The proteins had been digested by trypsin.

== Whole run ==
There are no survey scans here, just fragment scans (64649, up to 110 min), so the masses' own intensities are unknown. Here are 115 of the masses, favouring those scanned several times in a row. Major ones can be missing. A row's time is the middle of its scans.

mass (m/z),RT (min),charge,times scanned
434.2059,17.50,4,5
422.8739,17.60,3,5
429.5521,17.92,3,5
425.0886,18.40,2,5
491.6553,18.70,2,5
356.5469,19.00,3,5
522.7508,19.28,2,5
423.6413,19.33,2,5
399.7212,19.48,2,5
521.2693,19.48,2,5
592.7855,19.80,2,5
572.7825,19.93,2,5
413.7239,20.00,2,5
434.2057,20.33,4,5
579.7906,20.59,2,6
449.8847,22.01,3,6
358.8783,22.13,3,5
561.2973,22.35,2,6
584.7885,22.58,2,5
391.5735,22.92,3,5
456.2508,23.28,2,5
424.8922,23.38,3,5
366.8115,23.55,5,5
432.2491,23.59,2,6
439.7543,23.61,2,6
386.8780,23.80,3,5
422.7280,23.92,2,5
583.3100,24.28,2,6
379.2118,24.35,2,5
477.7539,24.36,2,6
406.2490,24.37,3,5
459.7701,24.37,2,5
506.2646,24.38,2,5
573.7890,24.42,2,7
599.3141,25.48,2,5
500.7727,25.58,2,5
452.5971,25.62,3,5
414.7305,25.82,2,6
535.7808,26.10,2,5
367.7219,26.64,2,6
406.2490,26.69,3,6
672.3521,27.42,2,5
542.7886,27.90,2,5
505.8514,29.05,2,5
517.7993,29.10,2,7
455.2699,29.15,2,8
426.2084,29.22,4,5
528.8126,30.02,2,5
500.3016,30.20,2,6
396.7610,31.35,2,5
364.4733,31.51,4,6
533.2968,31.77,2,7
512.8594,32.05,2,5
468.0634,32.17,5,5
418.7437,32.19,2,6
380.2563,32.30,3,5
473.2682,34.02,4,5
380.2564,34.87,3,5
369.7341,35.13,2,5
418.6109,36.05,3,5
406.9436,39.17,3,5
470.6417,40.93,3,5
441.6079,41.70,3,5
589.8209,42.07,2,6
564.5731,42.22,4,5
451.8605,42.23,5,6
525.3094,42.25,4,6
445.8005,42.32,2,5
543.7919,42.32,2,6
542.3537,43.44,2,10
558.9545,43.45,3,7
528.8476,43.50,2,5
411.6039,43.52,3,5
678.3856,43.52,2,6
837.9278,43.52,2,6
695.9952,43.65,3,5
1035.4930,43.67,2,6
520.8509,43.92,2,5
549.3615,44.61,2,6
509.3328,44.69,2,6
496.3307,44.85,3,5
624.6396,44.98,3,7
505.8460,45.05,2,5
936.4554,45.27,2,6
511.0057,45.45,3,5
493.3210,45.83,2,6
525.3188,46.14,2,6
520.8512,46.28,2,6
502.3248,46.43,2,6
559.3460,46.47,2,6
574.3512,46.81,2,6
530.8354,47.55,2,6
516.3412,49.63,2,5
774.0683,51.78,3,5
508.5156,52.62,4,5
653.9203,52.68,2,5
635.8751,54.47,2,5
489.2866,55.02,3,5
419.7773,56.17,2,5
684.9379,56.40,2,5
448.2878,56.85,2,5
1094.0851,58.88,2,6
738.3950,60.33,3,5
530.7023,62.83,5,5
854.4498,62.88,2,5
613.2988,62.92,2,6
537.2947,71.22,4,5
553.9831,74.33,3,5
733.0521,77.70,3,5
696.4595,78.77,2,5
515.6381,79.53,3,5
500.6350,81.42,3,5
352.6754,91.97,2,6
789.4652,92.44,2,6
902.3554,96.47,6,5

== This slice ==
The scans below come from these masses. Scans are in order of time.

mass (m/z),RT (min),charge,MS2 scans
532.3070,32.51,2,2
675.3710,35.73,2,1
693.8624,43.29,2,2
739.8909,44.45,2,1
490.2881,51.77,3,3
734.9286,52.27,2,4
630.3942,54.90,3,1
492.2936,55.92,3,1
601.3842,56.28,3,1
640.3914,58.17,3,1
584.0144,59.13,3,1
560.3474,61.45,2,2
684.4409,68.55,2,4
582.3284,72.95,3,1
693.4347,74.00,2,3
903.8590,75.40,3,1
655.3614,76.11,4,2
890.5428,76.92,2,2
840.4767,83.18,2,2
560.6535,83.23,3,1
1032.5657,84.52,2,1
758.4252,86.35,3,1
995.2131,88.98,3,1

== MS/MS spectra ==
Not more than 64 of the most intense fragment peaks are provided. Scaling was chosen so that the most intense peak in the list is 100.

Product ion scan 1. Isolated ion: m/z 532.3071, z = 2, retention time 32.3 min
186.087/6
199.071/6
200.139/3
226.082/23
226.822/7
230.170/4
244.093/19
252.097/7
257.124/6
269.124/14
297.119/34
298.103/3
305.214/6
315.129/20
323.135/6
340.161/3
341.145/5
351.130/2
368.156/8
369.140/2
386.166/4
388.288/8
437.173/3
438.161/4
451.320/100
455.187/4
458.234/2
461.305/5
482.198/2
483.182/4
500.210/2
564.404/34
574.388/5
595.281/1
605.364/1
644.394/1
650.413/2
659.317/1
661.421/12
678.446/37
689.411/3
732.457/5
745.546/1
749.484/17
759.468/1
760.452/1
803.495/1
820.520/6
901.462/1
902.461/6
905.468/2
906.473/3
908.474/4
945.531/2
Possible sequences:
1. ENAANIK[+304.2071] (confidence 99%)
Fragment annotation:
186.087/6 [int NA]
199.071/6 [?]
200.139/3 [?]
226.082/23 [b2-H2O]
226.822/7 [?]
230.170/4 [?]
244.093/19 [b2]
252.097/7 [?]
257.124/6 [int NAA]
269.124/14 [?]
297.119/34 [b3-H2O]
298.103/3 [b3-NH3]
305.214/6 [cleaved tag]
315.129/20 [b3]
323.135/6 [?]
340.161/3 [?]
341.145/5 [?]
351.130/2 [?]
368.156/8 [b4-H2O]
369.140/2 [b4-NH3]
386.166/4 [b4]
388.288/8 [?]
437.173/3 [?]
438.161/4 [?]
451.320/100 [y1]
455.187/4 [?]
458.234/2 [?]
461.305/5 [?]
482.198/2 [b5-H2O]
483.182/4 [b5-NH3]
500.210/2 [b5]
564.404/34 [y2]
574.388/5 [?]
595.281/1 [b6-H2O]
605.364/1 [?]
644.394/1 [?]
650.413/2 [?]
659.317/1 [?]
661.421/12 [y3-NH3]
678.446/37 [y3]
689.411/3 [?]
732.457/5 [y4-NH3]
745.546/1 [?]
749.484/17 [y4]
759.468/1 [?]
760.452/1 [?]
803.495/1 [y5-NH3]
820.520/6 [y5]
901.462/1 [?]
902.461/6 [?]
905.468/2 [?]
906.473/3 [?]
908.474/4 [?]
945.531/2 [?]

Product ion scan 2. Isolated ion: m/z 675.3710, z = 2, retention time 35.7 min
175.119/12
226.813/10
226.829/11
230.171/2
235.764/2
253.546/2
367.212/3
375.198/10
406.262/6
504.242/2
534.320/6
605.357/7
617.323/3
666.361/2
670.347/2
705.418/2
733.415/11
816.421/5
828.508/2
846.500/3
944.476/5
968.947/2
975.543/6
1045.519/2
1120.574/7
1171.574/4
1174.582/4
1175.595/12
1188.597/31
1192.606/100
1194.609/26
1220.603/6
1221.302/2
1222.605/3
Possible sequences:
1. [+304.2071]-TQAQLEAER (confidence 99%)
Fragment annotation:
175.119/12 [y1]
226.813/10 [?]
226.829/11 [?]
230.171/2 [?]
235.764/2 [?]
253.546/2 [?]
367.212/3 [?]
375.198/10 [y3]
406.262/6 [b1]
504.242/2 [y4]
534.320/6 [b2]
605.357/7 [b3]
617.323/3 [y5]
666.361/2 [precursor-H2O^2]
670.347/2 [?]
705.418/2 [a4]
733.415/11 [b4]
816.421/5 [y7]
828.508/2 [?]
846.500/3 [b5]
944.476/5 [y8]
968.947/2 [?]
975.543/6 [b6]
1045.519/2 [?]
1120.574/7 [?]
1171.574/4 [?]
1174.582/4 [?]
1175.595/12 [?]
1188.597/31 [?]
1192.606/100 [?]
1194.609/26 [?]
1220.603/6 [?]
1221.302/2 [?]
1222.605/3 [?]

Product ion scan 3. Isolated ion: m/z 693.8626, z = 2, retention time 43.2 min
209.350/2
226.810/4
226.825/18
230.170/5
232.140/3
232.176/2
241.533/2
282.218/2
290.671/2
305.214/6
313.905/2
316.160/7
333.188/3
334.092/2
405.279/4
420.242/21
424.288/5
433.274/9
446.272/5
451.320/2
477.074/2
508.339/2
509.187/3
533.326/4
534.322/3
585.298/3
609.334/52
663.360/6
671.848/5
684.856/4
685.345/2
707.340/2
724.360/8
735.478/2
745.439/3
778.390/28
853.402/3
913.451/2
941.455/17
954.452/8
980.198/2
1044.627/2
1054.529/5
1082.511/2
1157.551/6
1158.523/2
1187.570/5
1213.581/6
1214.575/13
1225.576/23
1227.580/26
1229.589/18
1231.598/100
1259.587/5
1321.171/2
Possible sequences:
1. [+304.2071]-QTEDYITGR (confidence 99%)
Fragment annotation:
209.350/2 [?]
226.810/4 [?]
226.825/18 [?]
230.170/5 [?]
232.140/3 [y2]
232.176/2 [?]
241.533/2 [?]
282.218/2 [?]
290.671/2 [?]
305.214/6 [cleaved tag]
313.905/2 [?]
316.160/7 [y3-NH3]
333.188/3 [y3]
334.092/2 [?]
405.279/4 [a1]
420.242/21 [?]
424.288/5 [?]
433.274/9 [b1]
446.272/5 [y4]
451.320/2 [?]
477.074/2 [?]
508.339/2 [?]
509.187/3 [int TEDY]
533.326/4 [?]
534.322/3 [b2]
585.298/3 [?]
609.334/52 [y5]
663.360/6 [b3]
671.848/5 [?]
684.856/4 [precursor-H2O^2]
685.345/2 [precursor-NH3^2]
707.340/2 [y6-NH3]
724.360/8 [y6]
735.478/2 [?]
745.439/3 [?]
778.390/28 [b4]
853.402/3 [y7]
913.451/2 [a5]
941.455/17 [b5]
954.452/8 [y8]
980.198/2 [?]
1044.627/2 [?]
1054.529/5 [b6]
1082.511/2 [?]
1157.551/6 [?]
1158.523/2 [?]
1187.570/5 [?]
1213.581/6 [?]
1214.575/13 [?]
1225.576/23 [?]
1227.580/26 [?]
1229.589/18 [?]
1231.598/100 [?]
1259.587/5 [?]
1321.171/2 [?]

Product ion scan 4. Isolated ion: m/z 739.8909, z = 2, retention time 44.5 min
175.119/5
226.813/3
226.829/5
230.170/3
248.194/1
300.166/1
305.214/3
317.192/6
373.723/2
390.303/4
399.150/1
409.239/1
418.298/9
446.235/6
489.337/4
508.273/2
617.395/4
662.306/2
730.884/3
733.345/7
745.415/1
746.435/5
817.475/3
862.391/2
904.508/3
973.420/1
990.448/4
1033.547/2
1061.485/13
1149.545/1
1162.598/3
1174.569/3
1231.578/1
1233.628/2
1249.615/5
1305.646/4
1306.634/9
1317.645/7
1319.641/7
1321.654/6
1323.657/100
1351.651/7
Possible sequences:
1. [+304.2071]-LATDEEAQAAR (confidence 80%)
Fragment annotation:
175.119/5 [y1]
226.813/3 [?]
226.829/5 [?]
230.170/3 [?]
248.194/1 [?]
300.166/1 [y3-NH3]
305.214/3 [cleaved tag]
317.192/6 [y3]
373.723/2 [?]
390.303/4 [a1]
399.150/1 [?]
409.239/1 [?]
418.298/9 [b1]
446.235/6 [?]
489.337/4 [b2]
508.273/2 [?]
617.395/4 [?]
662.306/2 [?]
730.884/3 [precursor-H2O^2]
733.345/7 [?]
745.415/1 [?]
746.435/5 [?]
817.475/3 [?]
862.391/2 [?]
904.508/3 [?]
973.420/1 [y9-NH3]
990.448/4 [y9]
1033.547/2 [?]
1061.485/13 [y10]
1149.545/1 [?]
1162.598/3 [b8]
1174.569/3 [?]
1231.578/1 [?]
1233.628/2 [b9]
1249.615/5 [?]
1305.646/4 [?]
1306.634/9 [?]
1317.645/7 [?]
1319.641/7 [?]
1321.654/6 [?]
1323.657/100 [?]
1351.651/7 [?]

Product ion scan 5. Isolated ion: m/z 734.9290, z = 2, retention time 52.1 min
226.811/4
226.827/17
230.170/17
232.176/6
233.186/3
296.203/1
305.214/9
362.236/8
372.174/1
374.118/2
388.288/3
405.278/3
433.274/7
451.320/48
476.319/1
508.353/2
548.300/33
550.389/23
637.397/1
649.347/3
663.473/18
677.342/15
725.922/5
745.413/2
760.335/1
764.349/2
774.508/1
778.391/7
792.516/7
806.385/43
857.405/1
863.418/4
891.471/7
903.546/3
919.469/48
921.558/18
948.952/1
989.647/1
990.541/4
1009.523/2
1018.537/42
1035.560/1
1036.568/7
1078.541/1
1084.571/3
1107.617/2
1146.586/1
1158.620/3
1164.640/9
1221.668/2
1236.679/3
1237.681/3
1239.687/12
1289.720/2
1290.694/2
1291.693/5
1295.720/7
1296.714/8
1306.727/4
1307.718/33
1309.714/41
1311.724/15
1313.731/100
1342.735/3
Possible sequences:
1. [+304.2071]-GADEELVK[+304.2071] (confidence 99%)
Fragment annotation:
226.811/4 [?]
226.827/17 [?]
230.170/17 [?]
232.176/6 [?]
233.186/3 [?]
296.203/1 [?]
305.214/9 [cleaved tag]
362.236/8 [b1]
372.174/1 [int EEL]
374.118/2 [int DEE]
388.288/3 [?]
405.278/3 [a2]
433.274/7 [b2]
451.320/48 [y1]
476.319/1 [?]
508.353/2 [?]
548.300/33 [b3]
550.389/23 [y2]
637.397/1 [?]
649.347/3 [a4]
663.473/18 [y3]
677.342/15 [b4]
725.922/5 [precursor-H2O^2]
745.413/2 [?]
760.335/1 [?]
764.349/2 [?]
774.508/1 [y4-H2O]
778.391/7 [a5]
792.516/7 [y4]
806.385/43 [b5]
857.405/1 [?]
863.418/4 [?]
891.471/7 [a6]
903.546/3 [y5-H2O]
919.469/48 [b6]
921.558/18 [y5]
948.952/1 [?]
989.647/1 [?]
990.541/4 [a7]
1009.523/2 [?]
1018.537/42 [b7]
1035.560/1 [?]
1036.568/7 [?]
1078.541/1 [?]
1084.571/3 [?]
1107.617/2 [y7]
1146.586/1 [?]
1158.620/3 [?]
1164.640/9 [?]
1221.668/2 [?]
1236.679/3 [?]
1237.681/3 [?]
1239.687/12 [?]
1289.720/2 [?]
1290.694/2 [?]
1291.693/5 [?]
1295.720/7 [?]
1296.714/8 [?]
1306.727/4 [?]
1307.718/33 [?]
1309.714/41 [?]
1311.724/15 [?]
1313.731/100 [?]
1342.735/3 [?]

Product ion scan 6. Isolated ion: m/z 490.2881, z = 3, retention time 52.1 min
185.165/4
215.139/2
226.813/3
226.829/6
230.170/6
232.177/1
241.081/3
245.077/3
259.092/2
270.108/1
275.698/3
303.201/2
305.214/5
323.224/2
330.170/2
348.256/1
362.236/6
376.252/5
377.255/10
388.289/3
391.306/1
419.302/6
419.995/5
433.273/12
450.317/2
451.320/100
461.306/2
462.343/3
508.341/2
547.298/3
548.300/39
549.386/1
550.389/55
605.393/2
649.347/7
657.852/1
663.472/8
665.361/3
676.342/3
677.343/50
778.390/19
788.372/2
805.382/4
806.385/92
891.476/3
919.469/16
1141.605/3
Same neutral mass as scan 5, at another charge and at about the same time. Recurring here: scan 5's b2, b3, b4, b5, b6, y1, y2 and y3.
Possible sequences:
1. [+304.2071]-GADEELVK[+304.2071] (confidence 99%)
Fragment annotation:
185.165/4 [?]
215.139/2 [?]
226.813/3 [?]
226.829/6 [?]
230.170/6 [?]
232.177/1 [?]
241.081/3 [int EE-H2O]
245.077/3 [int DE]
259.092/2 [int EE]
270.108/1 [?]
275.698/3 [y2^2]
303.201/2 [?]
305.214/5 [cleaved tag]
323.224/2 [?]
330.170/2 [?]
348.256/1 [?]
362.236/6 [b1]
376.252/5 [?]
377.255/10 [?]
388.289/3 [?]
391.306/1 [?]
419.302/6 [?]
419.995/5 [?]
433.273/12 [b2]
450.317/2 [?]
451.320/100 [y1]
461.306/2 [?]
462.343/3 [?]
508.341/2 [?]
547.298/3 [?]
548.300/39 [b3]
549.386/1 [?]
550.389/55 [y2]
605.393/2 [?]
649.347/7 [a4]
657.852/1 [?]
663.472/8 [y3]
665.361/3 [?]
676.342/3 [?]
677.343/50 [b4]
778.390/19 [a5]
788.372/2 [b5-H2O]
805.382/4 [?]
806.385/92 [b5]
891.476/3 [a6]
919.469/16 [b6]
1141.605/3 [?]

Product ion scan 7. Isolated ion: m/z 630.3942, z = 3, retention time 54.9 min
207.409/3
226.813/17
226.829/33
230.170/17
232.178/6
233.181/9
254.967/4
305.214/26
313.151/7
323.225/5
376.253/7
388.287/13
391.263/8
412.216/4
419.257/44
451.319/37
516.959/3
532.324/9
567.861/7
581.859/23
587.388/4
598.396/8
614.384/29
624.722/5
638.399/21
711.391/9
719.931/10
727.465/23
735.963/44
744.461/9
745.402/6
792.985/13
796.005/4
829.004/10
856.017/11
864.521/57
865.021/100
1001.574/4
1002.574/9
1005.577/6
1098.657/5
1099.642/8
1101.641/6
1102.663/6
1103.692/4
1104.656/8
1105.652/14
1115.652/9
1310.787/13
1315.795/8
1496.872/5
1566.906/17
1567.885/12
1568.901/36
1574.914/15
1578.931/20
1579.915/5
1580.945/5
Possible sequences:
1. [+304.2071]-NPDK[+304.2071]VIYK[+304.2071] (confidence 98%)
Fragment annotation:
207.409/3 [?]
226.813/17 [?]
226.829/33 [?]
230.170/17 [?]
232.178/6 [?]
233.181/9 [?]
254.967/4 [?]
305.214/26 [cleaved tag]
313.151/7 [?]
323.225/5 [?]
376.253/7 [?]
388.287/13 [?]
391.263/8 [a1]
412.216/4 [?]
419.257/44 [b1]
451.319/37 [y1]
516.959/3 [?]
532.324/9 [b4^2]
567.861/7 [?]
581.859/23 [b5^2]
587.388/4 [?]
598.396/8 [?]
614.384/29 [y2]
624.722/5 [precursor-NH3^3]
638.399/21 [b6^2]
711.391/9 [?]
719.931/10 [b7^2]
727.465/23 [y3]
735.963/44 [y7^2]
744.461/9 [int PDK[+304.2071]V]
745.402/6 [?]
792.985/13 [?]
796.005/4 [?]
829.004/10 [?]
856.017/11 [?]
864.521/57 [?]
865.021/100 [?]
1001.574/4 [?]
1002.574/9 [?]
1005.577/6 [?]
1098.657/5 [?]
1099.642/8 [?]
1101.641/6 [?]
1102.663/6 [?]
1103.692/4 [?]
1104.656/8 [?]
1105.652/14 [?]
1115.652/9 [?]
1310.787/13 [?]
1315.795/8 [?]
1496.872/5 [?]
1566.906/17 [?]
1567.885/12 [?]
1568.901/36 [?]
1574.914/15 [?]
1578.931/20 [?]
1579.915/5 [?]
1580.945/5 [?]

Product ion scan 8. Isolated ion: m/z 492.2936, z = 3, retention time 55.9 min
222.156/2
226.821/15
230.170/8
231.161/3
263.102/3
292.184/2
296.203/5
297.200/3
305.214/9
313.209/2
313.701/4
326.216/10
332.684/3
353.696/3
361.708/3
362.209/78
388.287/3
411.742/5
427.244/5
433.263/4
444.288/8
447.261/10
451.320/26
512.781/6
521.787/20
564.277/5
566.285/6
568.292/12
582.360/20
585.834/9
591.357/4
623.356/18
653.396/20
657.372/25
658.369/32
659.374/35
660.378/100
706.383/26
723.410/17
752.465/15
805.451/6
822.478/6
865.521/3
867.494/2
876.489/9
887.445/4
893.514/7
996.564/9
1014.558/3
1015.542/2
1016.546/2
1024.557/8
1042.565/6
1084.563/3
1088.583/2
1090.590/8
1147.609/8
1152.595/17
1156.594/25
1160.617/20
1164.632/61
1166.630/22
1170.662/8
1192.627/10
Possible sequences:
1. [+304.2071]-RFDVAMK[+304.2071] (confidence 99%)
Fragment annotation:
222.156/2 [?]
226.821/15 [?]
230.170/8 [?]
231.161/3 [b1^2]
263.102/3 [?]
292.184/2 [?]
296.203/5 [?]
297.200/3 [?]
305.214/9 [cleaved tag]
313.209/2 [?]
313.701/4 [?]
326.216/10 [?]
332.684/3 [?]
353.696/3 [b3-NH3^2]
361.708/3 [?]
362.209/78 [b3^2]
388.287/3 [?]
411.742/5 [b4^2]
427.244/5 [?]
433.263/4 [?]
444.288/8 [?]
447.261/10 [b5^2]
451.320/26 [y1]
512.781/6 [b6^2]
521.787/20 [?]
564.277/5 [?]
566.285/6 [?]
568.292/12 [?]
582.360/20 [y2]
585.834/9 [?]
591.357/4 [b2-NH3]
623.356/18 [?]
653.396/20 [y3]
657.372/25 [?]
658.369/32 [?]
659.374/35 [?]
660.378/100 [?]
706.383/26 [b3-NH3]
723.410/17 [b3]
752.465/15 [y4]
805.451/6 [b4-NH3]
822.478/6 [b4]
865.521/3 [a5]
867.494/2 [y5]
876.489/9 [b5-NH3]
887.445/4 [?]
893.514/7 [b5]
996.564/9 [a6]
1014.558/3 [y6]
1015.542/2 [?]
1016.546/2 [?]
1024.557/8 [b6]
1042.565/6 [?]
1084.563/3 [?]
1088.583/2 [?]
1090.590/8 [?]
1147.609/8 [?]
1152.595/17 [?]
1156.594/25 [?]
1160.617/20 [?]
1164.632/61 [?]
1166.630/22 [?]
1170.662/8 [?]
1192.627/10 [?]

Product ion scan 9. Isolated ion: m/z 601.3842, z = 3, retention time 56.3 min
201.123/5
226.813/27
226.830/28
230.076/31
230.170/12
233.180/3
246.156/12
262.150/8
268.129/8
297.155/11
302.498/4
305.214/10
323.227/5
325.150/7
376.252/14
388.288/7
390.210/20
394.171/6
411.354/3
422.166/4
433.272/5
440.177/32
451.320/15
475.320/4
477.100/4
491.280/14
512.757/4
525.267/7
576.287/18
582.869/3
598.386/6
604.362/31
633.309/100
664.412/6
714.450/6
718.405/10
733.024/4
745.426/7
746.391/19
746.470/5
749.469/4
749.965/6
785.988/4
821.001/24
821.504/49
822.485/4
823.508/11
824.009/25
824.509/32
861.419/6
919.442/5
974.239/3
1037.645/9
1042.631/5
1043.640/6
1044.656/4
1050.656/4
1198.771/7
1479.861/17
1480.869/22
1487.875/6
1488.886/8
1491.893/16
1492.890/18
Possible sequences:
1. [+304.2071]-AVEPAK[+304.2071]FK[+304.2071] (confidence 70%)
Fragment annotation:
201.123/5 [?]
226.813/27 [?]
226.830/28 [?]
230.076/31 [?]
230.170/12 [?]
233.180/3 [?]
246.156/12 [?]
262.150/8 [?]
268.129/8 [?]
297.155/11 [?]
302.498/4 [?]
305.214/10 [cleaved tag]
323.227/5 [?]
325.150/7 [?]
376.252/14 [b1]
388.288/7 [?]
390.210/20 [?]
394.171/6 [?]
411.354/3 [?]
422.166/4 [?]
433.272/5 [?]
440.177/32 [?]
451.320/15 [y1]
475.320/4 [b2]
477.100/4 [?]
491.280/14 [?]
512.757/4 [?]
525.267/7 [?]
576.287/18 [?]
582.869/3 [?]
598.386/6 [y2]
604.362/31 [b3]
633.309/100 [?]
664.412/6 [y6^2]
714.450/6 [?]
718.405/10 [?]
733.024/4 [?]
745.426/7 [?]
746.391/19 [?]
746.470/5 [?]
749.469/4 [?]
749.965/6 [?]
785.988/4 [?]
821.001/24 [?]
821.504/49 [?]
822.485/4 [?]
823.508/11 [?]
824.009/25 [?]
824.509/32 [?]
861.419/6 [?]
919.442/5 [?]
974.239/3 [?]
1037.645/9 [?]
1042.631/5 [?]
1043.640/6 [?]
1044.656/4 [?]
1050.656/4 [?]
1198.771/7 [y5]
1479.861/17 [?]
1480.869/22 [?]
1487.875/6 [?]
1488.886/8 [?]
1491.893/16 [?]
1492.890/18 [?]

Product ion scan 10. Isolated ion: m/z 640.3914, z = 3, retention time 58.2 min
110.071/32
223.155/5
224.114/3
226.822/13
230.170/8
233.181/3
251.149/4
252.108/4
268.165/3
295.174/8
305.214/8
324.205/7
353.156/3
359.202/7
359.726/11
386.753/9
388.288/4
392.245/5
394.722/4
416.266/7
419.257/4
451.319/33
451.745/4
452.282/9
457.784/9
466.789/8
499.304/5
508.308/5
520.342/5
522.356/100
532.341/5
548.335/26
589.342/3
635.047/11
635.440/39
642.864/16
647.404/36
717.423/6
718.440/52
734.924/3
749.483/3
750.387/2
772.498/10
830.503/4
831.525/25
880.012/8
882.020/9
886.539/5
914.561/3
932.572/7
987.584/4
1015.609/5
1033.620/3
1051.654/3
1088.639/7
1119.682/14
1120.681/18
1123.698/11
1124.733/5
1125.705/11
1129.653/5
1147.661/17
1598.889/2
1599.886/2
Possible sequences:
1. [+304.2071]-SGVVAITTNHIAK[+304.2071] (confidence 99%)
Fragment annotation:
110.071/32 [H immonium]
223.155/5 [int HI-CO]
224.114/3 [int NH-CO]
226.822/13 [?]
230.170/8 [?]
233.181/3 [?]
251.149/4 [int HI]
252.108/4 [int NH]
268.165/3 [?]
295.174/8 [?]
305.214/8 [cleaved tag]
324.205/7 [?]
353.156/3 [int TNH]
359.202/7 [?]
359.726/11 [?]
386.753/9 [y4^2]
388.288/4 [?]
392.245/5 [b1]
394.722/4 [?]
416.266/7 [?]
419.257/4 [?]
451.319/33 [y1]
451.745/4 [?]
452.282/9 [?]
457.784/9 [?]
466.789/8 [?]
499.304/5 [?]
508.308/5 [?]
520.342/5 [a3]
522.356/100 [y2]
532.341/5 [?]
548.335/26 [b3]
589.342/3 [?]
635.047/11 [?]
635.440/39 [y3]
642.864/16 [b10^2]
647.404/36 [b4]
717.423/6 [?]
718.440/52 [b5]
734.924/3 [b12^2]
749.483/3 [?]
750.387/2 [?]
772.498/10 [y4]
830.503/4 [?]
831.525/25 [b6]
880.012/8 [?]
882.020/9 [?]
886.539/5 [y5]
914.561/3 [b7-H2O]
932.572/7 [b7]
987.584/4 [y6]
1015.609/5 [b8-H2O]
1033.620/3 [b8]
1051.654/3 [?]
1088.639/7 [y7]
1119.682/14 [?]
1120.681/18 [?]
1123.698/11 [?]
1124.733/5 [?]
1125.705/11 [?]
1129.653/5 [b9-H2O]
1147.661/17 [b9]
1598.889/2 [?]
1599.886/2 [?]

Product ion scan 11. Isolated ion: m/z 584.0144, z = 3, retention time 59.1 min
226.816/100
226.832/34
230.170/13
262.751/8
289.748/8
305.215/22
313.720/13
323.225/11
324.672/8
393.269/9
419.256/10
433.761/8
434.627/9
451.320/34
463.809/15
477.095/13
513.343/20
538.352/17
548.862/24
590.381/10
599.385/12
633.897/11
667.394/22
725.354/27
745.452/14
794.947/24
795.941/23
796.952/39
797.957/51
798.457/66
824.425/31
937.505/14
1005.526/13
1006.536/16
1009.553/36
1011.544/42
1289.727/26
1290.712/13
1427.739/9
Possible sequences:
1. [+304.2071]-RPIAAIVATSYQR (confidence 99%)
Fragment annotation:
226.816/100 [?]
226.832/34 [?]
230.170/13 [?]
262.751/8 [?]
289.748/8 [?]
305.215/22 [cleaved tag]
313.720/13 [?]
323.225/11 [?]
324.672/8 [?]
393.269/9 [?]
419.256/10 [?]
433.761/8 [?]
434.627/9 [?]
451.320/34 [?]
463.809/15 [b6^2]
477.095/13 [?]
513.343/20 [b7^2]
538.352/17 [?]
548.862/24 [b8^2]
590.381/10 [b9-H2O^2]
599.385/12 [b9^2]
633.897/11 [b10-H2O^2]
667.394/22 [?]
725.354/27 [y6]
745.452/14 [?]
794.947/24 [?]
795.941/23 [?]
796.952/39 [?]
797.957/51 [?]
798.457/66 [?]
824.425/31 [y7]
937.505/14 [y8]
1005.526/13 [?]
1006.536/16 [?]
1009.553/36 [?]
1011.544/42 [?]
1289.727/26 [y12]
1290.712/13 [?]
1427.739/9 [?]

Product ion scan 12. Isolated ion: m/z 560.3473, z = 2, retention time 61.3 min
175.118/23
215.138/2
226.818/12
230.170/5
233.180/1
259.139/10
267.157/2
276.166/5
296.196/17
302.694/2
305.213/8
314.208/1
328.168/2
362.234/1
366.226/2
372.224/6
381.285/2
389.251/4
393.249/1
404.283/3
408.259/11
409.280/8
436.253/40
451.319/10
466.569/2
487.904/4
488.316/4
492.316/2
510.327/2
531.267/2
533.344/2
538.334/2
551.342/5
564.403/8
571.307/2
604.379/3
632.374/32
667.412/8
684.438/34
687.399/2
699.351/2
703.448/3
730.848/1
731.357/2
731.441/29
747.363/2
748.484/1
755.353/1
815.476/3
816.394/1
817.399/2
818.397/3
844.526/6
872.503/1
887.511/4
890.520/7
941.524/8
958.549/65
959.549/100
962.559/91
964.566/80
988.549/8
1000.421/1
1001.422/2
Possible sequences:
1. [+304.2071]-MPVVITR (confidence 98%)
Fragment annotation:
175.118/23 [y1]
215.138/2 [?]
226.818/12 [?]
230.170/5 [?]
233.180/1 [?]
259.139/10 [y2-NH3]
267.157/2 [?]
276.166/5 [y2]
296.196/17 [int PVV]
302.694/2 [?]
305.213/8 [cleaved tag]
314.208/1 [int VIT]
328.168/2 [?]
362.234/1 [?]
366.226/2 [?]
372.224/6 [y3-NH3]
381.285/2 [?]
389.251/4 [y3]
393.249/1 [?]
404.283/3 [?]
408.259/11 [a1]
409.280/8 [int PVVI]
436.253/40 [b1]
451.319/10 [?]
466.569/2 [?]
487.904/4 [?]
488.316/4 [y4]
492.316/2 [?]
510.327/2 [int PVVIT]
531.267/2 [?]
533.344/2 [?]
538.334/2 [?]
551.342/5 [precursor-H2O^2]
564.403/8 [?]
571.307/2 [?]
604.379/3 [a3]
632.374/32 [b3]
667.412/8 [y6-NH3]
684.438/34 [y6]
687.399/2 [?]
699.351/2 [?]
703.448/3 [a4]
730.848/1 [?]
731.357/2 [?]
731.441/29 [b4]
747.363/2 [?]
748.484/1 [?]
755.353/1 [?]
815.476/3 [?]
816.394/1 [?]
817.399/2 [?]
818.397/3 [?]
844.526/6 [b5]
872.503/1 [?]
887.511/4 [?]
890.520/7 [?]
941.524/8 [?]
958.549/65 [?]
959.549/100 [?]
962.559/91 [?]
964.566/80 [?]
988.549/8 [?]
1000.421/1 [?]
1001.422/2 [?]

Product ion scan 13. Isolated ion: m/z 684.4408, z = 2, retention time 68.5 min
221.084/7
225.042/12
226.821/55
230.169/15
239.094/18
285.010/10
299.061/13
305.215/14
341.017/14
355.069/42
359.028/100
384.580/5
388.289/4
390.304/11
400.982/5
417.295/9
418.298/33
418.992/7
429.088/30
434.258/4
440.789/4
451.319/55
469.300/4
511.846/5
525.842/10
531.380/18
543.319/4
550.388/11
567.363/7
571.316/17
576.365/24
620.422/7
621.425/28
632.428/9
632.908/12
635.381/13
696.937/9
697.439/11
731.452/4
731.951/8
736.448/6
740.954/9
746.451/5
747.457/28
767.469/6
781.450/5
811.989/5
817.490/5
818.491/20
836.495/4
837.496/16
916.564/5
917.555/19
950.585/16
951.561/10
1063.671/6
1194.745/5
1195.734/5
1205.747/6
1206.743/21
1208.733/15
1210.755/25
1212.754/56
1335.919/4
Possible sequences:
1. [+304.2071]-LLTDAVK[+304.2071] (confidence 99%)
Fragment annotation:
221.084/7 [?]
225.042/12 [?]
226.821/55 [?]
230.169/15 [?]
239.094/18 [?]
285.010/10 [?]
299.061/13 [?]
305.215/14 [cleaved tag]
341.017/14 [?]
355.069/42 [?]
359.028/100 [?]
384.580/5 [?]
388.289/4 [?]
390.304/11 [a1]
400.982/5 [?]
417.295/9 [?]
418.298/33 [b1]
418.992/7 [?]
429.088/30 [?]
434.258/4 [?]
440.789/4 [?]
451.319/55 [y1]
469.300/4 [?]
511.846/5 [?]
525.842/10 [?]
531.380/18 [b2]
543.319/4 [?]
550.388/11 [y2]
567.363/7 [?]
571.316/17 [?]
576.365/24 [?]
620.422/7 [?]
621.425/28 [y3]
632.428/9 [b3]
632.908/12 [?]
635.381/13 [?]
696.937/9 [?]
697.439/11 [?]
731.452/4 [?]
731.951/8 [?]
736.448/6 [y4]
740.954/9 [?]
746.451/5 [?]
747.457/28 [b4]
767.469/6 [?]
781.450/5 [?]
811.989/5 [?]
817.490/5 [?]
818.491/20 [b5]
836.495/4 [?]
837.496/16 [y5]
916.564/5 [?]
917.555/19 [b6]
950.585/16 [y6]
951.561/10 [?]
1063.671/6 [?]
1194.745/5 [?]
1195.734/5 [?]
1205.747/6 [?]
1206.743/21 [?]
1208.733/15 [?]
1210.755/25 [?]
1212.754/56 [?]
1335.919/4 [?]

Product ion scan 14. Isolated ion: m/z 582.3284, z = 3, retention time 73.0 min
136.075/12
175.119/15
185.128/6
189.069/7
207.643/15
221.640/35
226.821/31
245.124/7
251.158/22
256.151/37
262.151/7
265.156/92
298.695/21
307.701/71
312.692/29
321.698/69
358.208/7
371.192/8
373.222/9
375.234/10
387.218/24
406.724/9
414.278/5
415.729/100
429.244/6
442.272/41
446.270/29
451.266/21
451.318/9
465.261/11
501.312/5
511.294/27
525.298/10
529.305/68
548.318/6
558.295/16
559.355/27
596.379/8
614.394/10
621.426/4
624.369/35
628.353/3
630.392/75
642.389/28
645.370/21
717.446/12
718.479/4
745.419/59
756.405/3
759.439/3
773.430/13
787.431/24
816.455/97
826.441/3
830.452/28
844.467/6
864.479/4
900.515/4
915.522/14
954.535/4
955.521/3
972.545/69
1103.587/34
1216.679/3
Possible sequences:
1. [+304.2071]-HSLMGVADALAISR (confidence 99%)
Fragment annotation:
136.075/12 [?]
175.119/15 [y1]
185.128/6 [int AL]
189.069/7 [int MG]
207.643/15 [?]
221.640/35 [b1^2]
226.821/31 [?]
245.124/7 [y2-NH3]
251.158/22 [?]
256.151/37 [b2-H2O^2]
262.151/7 [y2]
265.156/92 [b2^2]
298.695/21 [?]
307.701/71 [?]
312.692/29 [b3-H2O^2]
321.698/69 [b3^2]
358.208/7 [y3-NH3]
371.192/8 [int ADAL]
373.222/9 [?]
375.234/10 [y3]
387.218/24 [b4^2]
406.724/9 [b5-H2O^2]
414.278/5 [a1]
415.729/100 [b5^2]
429.244/6 [y4-NH3]
442.272/41 [b1]
446.270/29 [y4]
451.266/21 [?]
451.318/9 [?]
465.261/11 [b6^2]
501.312/5 [a2]
511.294/27 [b2-H2O]
525.298/10 [?]
529.305/68 [b2]
548.318/6 [?]
558.295/16 [b8^2]
559.355/27 [y5]
596.379/8 [?]
614.394/10 [a3]
621.426/4 [?]
624.369/35 [?]
628.353/3 [?]
630.392/75 [y6]
642.389/28 [b3]
645.370/21 [?]
717.446/12 [?]
718.479/4 [?]
745.419/59 [y7]
756.405/3 [?]
759.439/3 [?]
773.430/13 [b4]
787.431/24 [?]
816.455/97 [y8]
826.441/3 [?]
830.452/28 [b5]
844.467/6 [?]
864.479/4 [?]
900.515/4 [?]
915.522/14 [y9]
954.535/4 [y10-H2O]
955.521/3 [y10-NH3]
972.545/69 [y10]
1103.587/34 [y11]
1216.679/3 [y12]
Looks chimeric with: [+304.2071]-GYVYIAQPPLYR [z=3] - y3 451.266, b2 525.298, y4 548.318, b3 624.369, y5 645.370, b4 787.431, y7 844.467, b5 900.515

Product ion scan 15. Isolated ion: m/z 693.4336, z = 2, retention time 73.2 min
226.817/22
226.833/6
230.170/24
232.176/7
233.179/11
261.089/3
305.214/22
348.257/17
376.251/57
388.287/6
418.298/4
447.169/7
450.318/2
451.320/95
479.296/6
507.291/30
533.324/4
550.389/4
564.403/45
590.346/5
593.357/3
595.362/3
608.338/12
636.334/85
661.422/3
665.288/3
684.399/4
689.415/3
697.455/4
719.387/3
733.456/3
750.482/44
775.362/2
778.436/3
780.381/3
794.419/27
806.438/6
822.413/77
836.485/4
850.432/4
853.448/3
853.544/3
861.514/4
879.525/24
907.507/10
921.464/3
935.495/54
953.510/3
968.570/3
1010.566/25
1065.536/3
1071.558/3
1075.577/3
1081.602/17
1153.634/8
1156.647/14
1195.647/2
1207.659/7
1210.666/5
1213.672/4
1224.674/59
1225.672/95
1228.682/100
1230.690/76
Possible sequences:
1. [+304.2071]-IDGVFVK[+304.2071] (confidence 90%)
Fragment annotation:
226.817/22 [?]
226.833/6 [?]
230.170/24 [?]
232.176/7 [?]
233.179/11 [?]
261.089/3 [?]
305.214/22 [cleaved tag]
348.257/17 [?]
376.251/57 [?]
388.287/6 [?]
418.298/4 [b1]
447.169/7 [?]
450.318/2 [?]
451.320/95 [y1]
479.296/6 [?]
507.291/30 [?]
533.324/4 [b2]
550.389/4 [y2]
564.403/45 [?]
590.346/5 [b3]
593.357/3 [?]
595.362/3 [?]
608.338/12 [?]
636.334/85 [?]
661.422/3 [a4]
665.288/3 [?]
684.399/4 [?]
689.415/3 [b4]
697.455/4 [y3]
719.387/3 [?]
733.456/3 [?]
750.482/44 [?]
775.362/2 [?]
778.436/3 [?]
780.381/3 [?]
794.419/27 [?]
806.438/6 [?]
822.413/77 [?]
836.485/4 [b5]
850.432/4 [?]
853.448/3 [?]
853.544/3 [y5]
861.514/4 [?]
879.525/24 [?]
907.507/10 [?]
921.464/3 [?]
935.495/54 [?]
953.510/3 [?]
968.570/3 [y6]
1010.566/25 [?]
1065.536/3 [?]
1071.558/3 [?]
1075.577/3 [?]
1081.602/17 [?]
1153.634/8 [?]
1156.647/14 [?]
1195.647/2 [?]
1207.659/7 [?]
1210.666/5 [?]
1213.672/4 [?]
1224.674/59 [?]
1225.672/95 [?]
1228.682/100 [?]
1230.690/76 [?]

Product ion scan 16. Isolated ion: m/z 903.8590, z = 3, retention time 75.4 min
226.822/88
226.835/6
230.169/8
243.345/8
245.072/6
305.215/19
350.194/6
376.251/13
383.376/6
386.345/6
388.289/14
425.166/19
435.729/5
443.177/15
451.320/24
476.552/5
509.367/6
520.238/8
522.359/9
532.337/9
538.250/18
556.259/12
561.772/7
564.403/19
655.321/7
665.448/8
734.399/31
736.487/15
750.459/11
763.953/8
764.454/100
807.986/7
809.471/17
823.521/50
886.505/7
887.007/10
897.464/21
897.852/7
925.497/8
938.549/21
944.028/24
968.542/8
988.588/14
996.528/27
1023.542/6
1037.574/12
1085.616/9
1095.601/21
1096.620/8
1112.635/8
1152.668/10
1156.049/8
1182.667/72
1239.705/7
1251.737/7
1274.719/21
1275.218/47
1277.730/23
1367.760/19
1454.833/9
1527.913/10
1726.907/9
Possible sequences:
1. [+304.2071]-AGVSDYVVK[+304.2071]PFN[+0.9840]SATLK[+304.2071] (confidence 99%)
Fragment annotation:
226.822/88 [?]
226.835/6 [?]
230.169/8 [?]
243.345/8 [?]
245.072/6 [?]
305.215/19 [cleaved tag]
350.194/6 [?]
376.251/13 [b1]
383.376/6 [?]
386.345/6 [?]
388.289/14 [?]
425.166/19 [?]
435.729/5 [?]
443.177/15 [?]
451.320/24 [y1]
476.552/5 [?]
509.367/6 [?]
520.238/8 [?]
522.359/9 [?]
532.337/9 [b3]
538.250/18 [?]
556.259/12 [?]
561.772/7 [?]
564.403/19 [y2]
655.321/7 [?]
665.448/8 [y3]
734.399/31 [b5]
736.487/15 [y4]
750.459/11 [?]
763.953/8 [?]
764.454/100 [b9^2]
807.986/7 [y9^2]
809.471/17 [?]
823.521/50 [y5]
886.505/7 [b11^2]
887.007/10 [b11^2 13C]
897.464/21 [b6]
897.852/7 [precursor-H2O^3]
925.497/8 [?]
938.549/21 [y6]
944.028/24 [b12^2]
968.542/8 [a7]
988.588/14 [y12^2]
996.528/27 [b7]
1023.542/6 [?]
1037.574/12 [?]
1085.616/9 [y7]
1095.601/21 [b8]
1096.620/8 [?]
1112.635/8 [?]
1152.668/10 [?]
1156.049/8 [?]
1182.667/72 [y8]
1239.705/7 [?]
1251.737/7 [?]
1274.719/21 [?]
1275.218/47 [?]
1277.730/23 [?]
1367.760/19 [?]
1454.833/9 [?]
1527.913/10 [b9]
1726.907/9 [?]

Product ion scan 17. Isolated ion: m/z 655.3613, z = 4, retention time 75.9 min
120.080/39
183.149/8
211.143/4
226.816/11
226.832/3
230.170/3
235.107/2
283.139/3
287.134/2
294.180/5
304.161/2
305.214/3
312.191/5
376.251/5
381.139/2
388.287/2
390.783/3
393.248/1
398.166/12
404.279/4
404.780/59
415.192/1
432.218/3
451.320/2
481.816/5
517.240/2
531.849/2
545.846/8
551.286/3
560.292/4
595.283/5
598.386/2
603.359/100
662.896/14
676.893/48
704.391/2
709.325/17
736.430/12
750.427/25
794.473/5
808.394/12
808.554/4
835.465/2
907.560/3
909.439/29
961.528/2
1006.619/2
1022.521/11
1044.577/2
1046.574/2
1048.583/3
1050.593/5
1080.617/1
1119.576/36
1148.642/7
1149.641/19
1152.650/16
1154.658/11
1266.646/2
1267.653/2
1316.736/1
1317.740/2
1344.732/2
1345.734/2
Possible sequences:
1. [+304.2071]-AK[+304.2071]PGQDFFPLTVNYQER (confidence 99%)
Fragment annotation:
120.080/39 [F immonium]
183.149/8 [int PL-CO]
211.143/4 [int PL]
226.816/11 [?]
226.832/3 [?]
230.170/3 [?]
235.107/2 [?]
283.139/3 [int PGQ]
287.134/2 [y2-NH3]
294.180/5 [int PLT-H2O]
304.161/2 [y2]
305.214/3 [cleaved tag]
312.191/5 [int PLT]
376.251/5 [b1]
381.139/2 [?]
388.287/2 [?]
390.783/3 [?]
393.248/1 [?]
398.166/12 [int PGQD]
404.279/4 [?]
404.780/59 [b2^2]
415.192/1 [y3-NH3]
432.218/3 [y3]
451.320/2 [?]
481.816/5 [b4^2]
517.240/2 [?]
531.849/2 [?]
545.846/8 [b5^2]
551.286/3 [y9-H2O^2]
560.292/4 [y9^2]
595.283/5 [y4]
598.386/2 [?]
603.359/100 [b6^2]
662.896/14 [?]
676.893/48 [b7^2]
704.391/2 [?]
709.325/17 [y5]
736.430/12 [?]
750.427/25 [b8^2]
794.473/5 [?]
808.394/12 [y6]
808.554/4 [b2]
835.465/2 [?]
907.560/3 [?]
909.439/29 [y7]
961.528/2 [?]
1006.619/2 [?]
1022.521/11 [y8]
1044.577/2 [?]
1046.574/2 [?]
1048.583/3 [?]
1050.593/5 [?]
1080.617/1 [?]
1119.576/36 [y9]
1148.642/7 [?]
1149.641/19 [?]
1152.650/16 [?]
1154.658/11 [?]
1266.646/2 [y10]
1267.653/2 [y10 13C]
1316.736/1 [?]
1317.740/2 [?]
1344.732/2 [?]
1345.734/2 [?]
Looks chimeric with: [+304.2071]-GITAFIVER [z=2] - b5 794.473, y7 835.465, b6 907.560, b7 1006.619

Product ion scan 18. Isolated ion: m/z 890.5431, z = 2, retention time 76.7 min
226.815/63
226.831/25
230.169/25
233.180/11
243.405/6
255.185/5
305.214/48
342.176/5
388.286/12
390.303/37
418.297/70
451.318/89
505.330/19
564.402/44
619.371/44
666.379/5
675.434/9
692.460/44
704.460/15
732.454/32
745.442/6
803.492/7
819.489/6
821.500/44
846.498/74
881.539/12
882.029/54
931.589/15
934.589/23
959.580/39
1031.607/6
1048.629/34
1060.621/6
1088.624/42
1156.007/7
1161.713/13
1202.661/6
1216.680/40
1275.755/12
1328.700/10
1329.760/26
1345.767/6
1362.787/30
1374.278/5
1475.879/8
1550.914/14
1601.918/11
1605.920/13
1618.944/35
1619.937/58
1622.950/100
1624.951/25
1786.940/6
Possible sequences:
1. [+304.2071]-ISNLNIEQLK[+304.2071] (confidence 99%)
Fragment annotation:
226.815/63 [?]
226.831/25 [?]
230.169/25 [?]
233.180/11 [?]
243.405/6 [?]
255.185/5 [?]
305.214/48 [cleaved tag]
342.176/5 [int NLN]
388.286/12 [?]
390.303/37 [a1]
418.297/70 [b1]
451.318/89 [y1]
505.330/19 [b2]
564.402/44 [y2]
619.371/44 [b3]
666.379/5 [?]
675.434/9 [y3-NH3]
692.460/44 [y3]
704.460/15 [a4]
732.454/32 [b4]
745.442/6 [?]
803.492/7 [y4-H2O]
819.489/6 [?]
821.500/44 [y4]
846.498/74 [b5]
881.539/12 [precursor-H2O^2]
882.029/54 [precursor-NH3^2]
931.589/15 [a6]
934.589/23 [y5]
959.580/39 [b6]
1031.607/6 [y6-NH3]
1048.629/34 [y6]
1060.621/6 [a7]
1088.624/42 [b7]
1156.007/7 [?]
1161.713/13 [y7]
1202.661/6 [?]
1216.680/40 [b8]
1275.755/12 [y8]
1328.700/10 [?]
1329.760/26 [b9]
1345.767/6 [y9-NH3]
1362.787/30 [y9]
1374.278/5 [?]
1475.879/8 [?]
1550.914/14 [?]
1601.918/11 [?]
1605.920/13 [?]
1618.944/35 [?]
1619.937/58 [?]
1622.950/100 [?]
1624.951/25 [?]
1786.940/6 [?]

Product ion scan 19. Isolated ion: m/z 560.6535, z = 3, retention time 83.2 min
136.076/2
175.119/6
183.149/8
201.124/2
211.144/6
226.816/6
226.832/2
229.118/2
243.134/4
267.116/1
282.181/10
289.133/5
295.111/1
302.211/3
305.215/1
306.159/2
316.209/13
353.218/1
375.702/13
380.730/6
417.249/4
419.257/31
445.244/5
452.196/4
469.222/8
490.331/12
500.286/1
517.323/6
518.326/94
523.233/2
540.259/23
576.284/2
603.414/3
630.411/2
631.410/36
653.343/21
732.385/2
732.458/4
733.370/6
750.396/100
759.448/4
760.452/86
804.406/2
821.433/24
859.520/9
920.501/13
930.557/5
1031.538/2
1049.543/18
Possible sequences:
1. [+304.2071]-NVIEVAPLAYMR (confidence 99%)
Fragment annotation:
136.076/2 [Y immonium]
175.119/6 [y1]
183.149/8 [int PL-CO]
201.124/2 [int EV-CO]
211.144/6 [int PL]
226.816/6 [?]
226.832/2 [?]
229.118/2 [int EV]
243.134/4 [int IE]
267.116/1 [int YM-CO]
282.181/10 [int APL]
289.133/5 [y2-NH3]
295.111/1 [int YM]
302.211/3 [?]
305.215/1 [cleaved tag]
306.159/2 [y2]
316.209/13 [?]
353.218/1 [int APLA]
375.702/13 [y6^2]
380.730/6 [?]
417.249/4 [?]
419.257/31 [b1]
445.244/5 [int PLAY]
452.196/4 [y3-NH3]
469.222/8 [y3]
490.331/12 [a2]
500.286/1 [?]
517.323/6 [?]
518.326/94 [b2]
523.233/2 [y4-NH3]
540.259/23 [y4]
576.284/2 [int PLAYM]
603.414/3 [a3]
630.411/2 [?]
631.410/36 [b3]
653.343/21 [y5]
732.385/2 [?]
732.458/4 [a4]
733.370/6 [y6-NH3]
750.396/100 [y6]
759.448/4 [?]
760.452/86 [b4]
804.406/2 [y7-NH3]
821.433/24 [y7]
859.520/9 [b5]
920.501/13 [y8]
930.557/5 [b6]
1031.538/2 [y9-H2O]
1049.543/18 [y9]

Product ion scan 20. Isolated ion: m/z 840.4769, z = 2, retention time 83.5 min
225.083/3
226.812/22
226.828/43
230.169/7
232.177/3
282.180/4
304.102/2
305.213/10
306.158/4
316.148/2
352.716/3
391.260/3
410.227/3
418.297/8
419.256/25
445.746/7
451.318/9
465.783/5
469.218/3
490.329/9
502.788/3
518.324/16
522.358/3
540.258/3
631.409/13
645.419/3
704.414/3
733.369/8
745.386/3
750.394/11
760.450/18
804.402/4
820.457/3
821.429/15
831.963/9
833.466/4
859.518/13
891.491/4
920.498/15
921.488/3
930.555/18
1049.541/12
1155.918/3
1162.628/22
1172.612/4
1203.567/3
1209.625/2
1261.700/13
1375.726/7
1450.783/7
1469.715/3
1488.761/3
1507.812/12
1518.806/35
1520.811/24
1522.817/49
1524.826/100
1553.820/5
Same neutral mass as scan 19, in a different charge state and at about the same time. Shared peaks include that scan's b6, y2, y3, y4, y6, y7, y8 and y9.
Possible sequences:
1. [+304.2071]-NVIEVAPLAYMR (confidence 99%)
Fragment annotation:
225.083/3 [?]
226.812/22 [?]
226.828/43 [?]
230.169/7 [?]
232.177/3 [?]
282.180/4 [int APL]
304.102/2 [?]
305.213/10 [cleaved tag]
306.158/4 [y2]
316.148/2 [?]
352.716/3 [?]
391.260/3 [a1]
410.227/3 [?]
418.297/8 [?]
419.256/25 [b1]
445.746/7 [?]
451.318/9 [?]
465.783/5 [?]
469.218/3 [y3]
490.329/9 [a2]
502.788/3 [?]
518.324/16 [b2]
522.358/3 [?]
540.258/3 [y4]
631.409/13 [b3]
645.419/3 [?]
704.414/3 [?]
733.369/8 [y6-NH3]
745.386/3 [?]
750.394/11 [y6]
760.450/18 [b4]
804.402/4 [y7-NH3]
820.457/3 [?]
821.429/15 [y7]
831.963/9 [precursor-NH3^2]
833.466/4 [?]
859.518/13 [b5]
891.491/4 [?]
920.498/15 [y8]
921.488/3 [?]
930.555/18 [b6]
1049.541/12 [y9]
1155.918/3 [?]
1162.628/22 [y10]
1172.612/4 [?]
1203.567/3 [?]
1209.625/2 [?]
1261.700/13 [y11]
1375.726/7 [?]
1450.783/7 [?]
1469.715/3 [?]
1488.761/3 [?]
1507.812/12 [?]
1518.806/35 [?]
1520.811/24 [?]
1522.817/49 [?]
1524.826/100 [?]
1553.820/5 [?]

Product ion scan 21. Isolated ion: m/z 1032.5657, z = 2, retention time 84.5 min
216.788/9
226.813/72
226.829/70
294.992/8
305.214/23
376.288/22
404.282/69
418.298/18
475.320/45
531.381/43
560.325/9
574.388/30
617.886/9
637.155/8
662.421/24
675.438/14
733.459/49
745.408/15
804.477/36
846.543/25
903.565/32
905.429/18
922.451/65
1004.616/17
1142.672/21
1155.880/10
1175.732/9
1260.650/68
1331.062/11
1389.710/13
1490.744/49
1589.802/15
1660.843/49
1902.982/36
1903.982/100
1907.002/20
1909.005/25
Possible sequences:
1. [+304.2071]-VAVTEPLQPGPYFWR (confidence 90%)
Fragment annotation:
216.788/9 [?]
226.813/72 [?]
226.829/70 [?]
294.992/8 [?]
305.214/23 [cleaved tag]
376.288/22 [a1]
404.282/69 [b1]
418.298/18 [?]
475.320/45 [b2]
531.381/43 [?]
560.325/9 [?]
574.388/30 [b3]
617.886/9 [?]
637.155/8 [?]
662.421/24 [?]
675.438/14 [b4]
733.459/49 [?]
745.408/15 [?]
804.477/36 [b5]
846.543/25 [?]
903.565/32 [?]
905.429/18 [y7-NH3]
922.451/65 [y7]
1004.616/17 [?]
1142.672/21 [b8]
1155.880/10 [?]
1175.732/9 [?]
1260.650/68 [y10]
1331.062/11 [?]
1389.710/13 [?]
1490.744/49 [y12]
1589.802/15 [y13]
1660.843/49 [y14]
1902.982/36 [?]
1903.982/100 [?]
1907.002/20 [?]
1909.005/25 [?]

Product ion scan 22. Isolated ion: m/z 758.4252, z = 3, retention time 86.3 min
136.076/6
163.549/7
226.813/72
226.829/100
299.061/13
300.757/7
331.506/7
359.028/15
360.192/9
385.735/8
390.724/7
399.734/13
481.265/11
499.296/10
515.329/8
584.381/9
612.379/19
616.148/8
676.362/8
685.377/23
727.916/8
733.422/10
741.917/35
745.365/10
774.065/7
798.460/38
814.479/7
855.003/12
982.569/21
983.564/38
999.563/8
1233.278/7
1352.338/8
Possible sequences: unidentified

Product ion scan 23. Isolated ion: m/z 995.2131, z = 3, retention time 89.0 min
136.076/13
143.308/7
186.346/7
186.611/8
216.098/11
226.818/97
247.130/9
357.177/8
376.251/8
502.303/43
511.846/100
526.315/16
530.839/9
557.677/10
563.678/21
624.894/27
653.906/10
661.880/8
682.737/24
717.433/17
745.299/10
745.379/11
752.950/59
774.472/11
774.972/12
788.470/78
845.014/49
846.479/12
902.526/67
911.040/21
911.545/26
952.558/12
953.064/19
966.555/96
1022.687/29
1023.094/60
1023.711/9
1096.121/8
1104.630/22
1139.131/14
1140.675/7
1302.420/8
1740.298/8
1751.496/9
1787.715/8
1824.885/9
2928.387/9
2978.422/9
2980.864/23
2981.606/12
Possible sequences:
1. [+304.2071]-ATLK[+304.2071]PEGQAALDQLYSQLSNLD (confidence 99%)
Fragment annotation:
136.076/13 [Y immonium]
143.308/7 [?]
186.346/7 [?]
186.611/8 [?]
216.098/11 [int SQ]
226.818/97 [?]
247.130/9 [y2]
357.177/8 [int LDQ]
376.251/8 [b1]
502.303/43 [?]
511.846/100 [b4^2]
526.315/16 [?]
530.839/9 [?]
557.677/10 [?]
563.678/21 [?]
624.894/27 [b6^2]
653.906/10 [?]
661.880/8 [?]
682.737/24 [?]
717.433/17 [b8^2]
745.299/10 [?]
745.379/11 [?]
752.950/59 [b9^2]
774.472/11 [?]
774.972/12 [?]
788.470/78 [b10^2]
845.014/49 [b11^2]
846.479/12 [?]
902.526/67 [b12^2]
911.040/21 [?]
911.545/26 [?]
952.558/12 [?]
953.064/19 [?]
966.555/96 [b13^2]
1022.687/29 [b4]
1023.094/60 [b14^2]
1023.711/9 [?]
1096.121/8 [b15-NH3^2]
1104.630/22 [b15^2]
1139.131/14 [b16-H2O^2]
1140.675/7 [?]
1302.420/8 [?]
1740.298/8 [?]
1751.496/9 [?]
1787.715/8 [?]
1824.885/9 [?]
2928.387/9 [?]
2978.422/9 [?]
2980.864/23 [?]
2981.606/12 [?]

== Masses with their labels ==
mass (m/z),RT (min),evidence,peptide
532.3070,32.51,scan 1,ENAANIK[+304.2071]
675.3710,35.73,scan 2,[+304.2071]-TQAQLEAER
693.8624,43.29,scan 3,[+304.2071]-QTEDYITGR
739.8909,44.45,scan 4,[+304.2071]-LATDEEAQAAR (uncertain)
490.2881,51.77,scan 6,[+304.2071]-GADEELVK[+304.2071]
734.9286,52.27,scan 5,[+304.2071]-GADEELVK[+304.2071]
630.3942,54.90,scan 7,[+304.2071]-NPDK[+304.2071]VIYK[+304.2071]
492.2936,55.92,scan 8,[+304.2071]-RFDVAMK[+304.2071]
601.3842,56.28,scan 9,[+304.2071]-AVEPAK[+304.2071]FK[+304.2071] (uncertain)
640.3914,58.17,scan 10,[+304.2071]-SGVVAITTNHIAK[+304.2071]
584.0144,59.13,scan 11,[+304.2071]-RPIAAIVATSYQR
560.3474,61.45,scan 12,[+304.2071]-MPVVITR
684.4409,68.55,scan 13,[+304.2071]-LLTDAVK[+304.2071]
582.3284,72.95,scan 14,[+304.2071]-HSLMGVADALAISR
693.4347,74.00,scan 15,[+304.2071]-IDGVFVK[+304.2071]
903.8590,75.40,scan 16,[+304.2071]-AGVSDYVVK[+304.2071]PFN[+0.9840]SATLK[+304.2071]
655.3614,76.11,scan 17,[+304.2071]-AK[+304.2071]PGQDFFPLTVNYQER
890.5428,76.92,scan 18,[+304.2071]-ISNLNIEQLK[+304.2071]
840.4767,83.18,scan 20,[+304.2071]-NVIEVAPLAYMR
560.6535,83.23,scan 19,[+304.2071]-NVIEVAPLAYMR
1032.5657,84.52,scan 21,[+304.2071]-VAVTEPLQPGPYFWR
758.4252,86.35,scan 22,not assigned
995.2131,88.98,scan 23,[+304.2071]-ATLK[+304.2071]PEGQAALDQLYSQLSNLD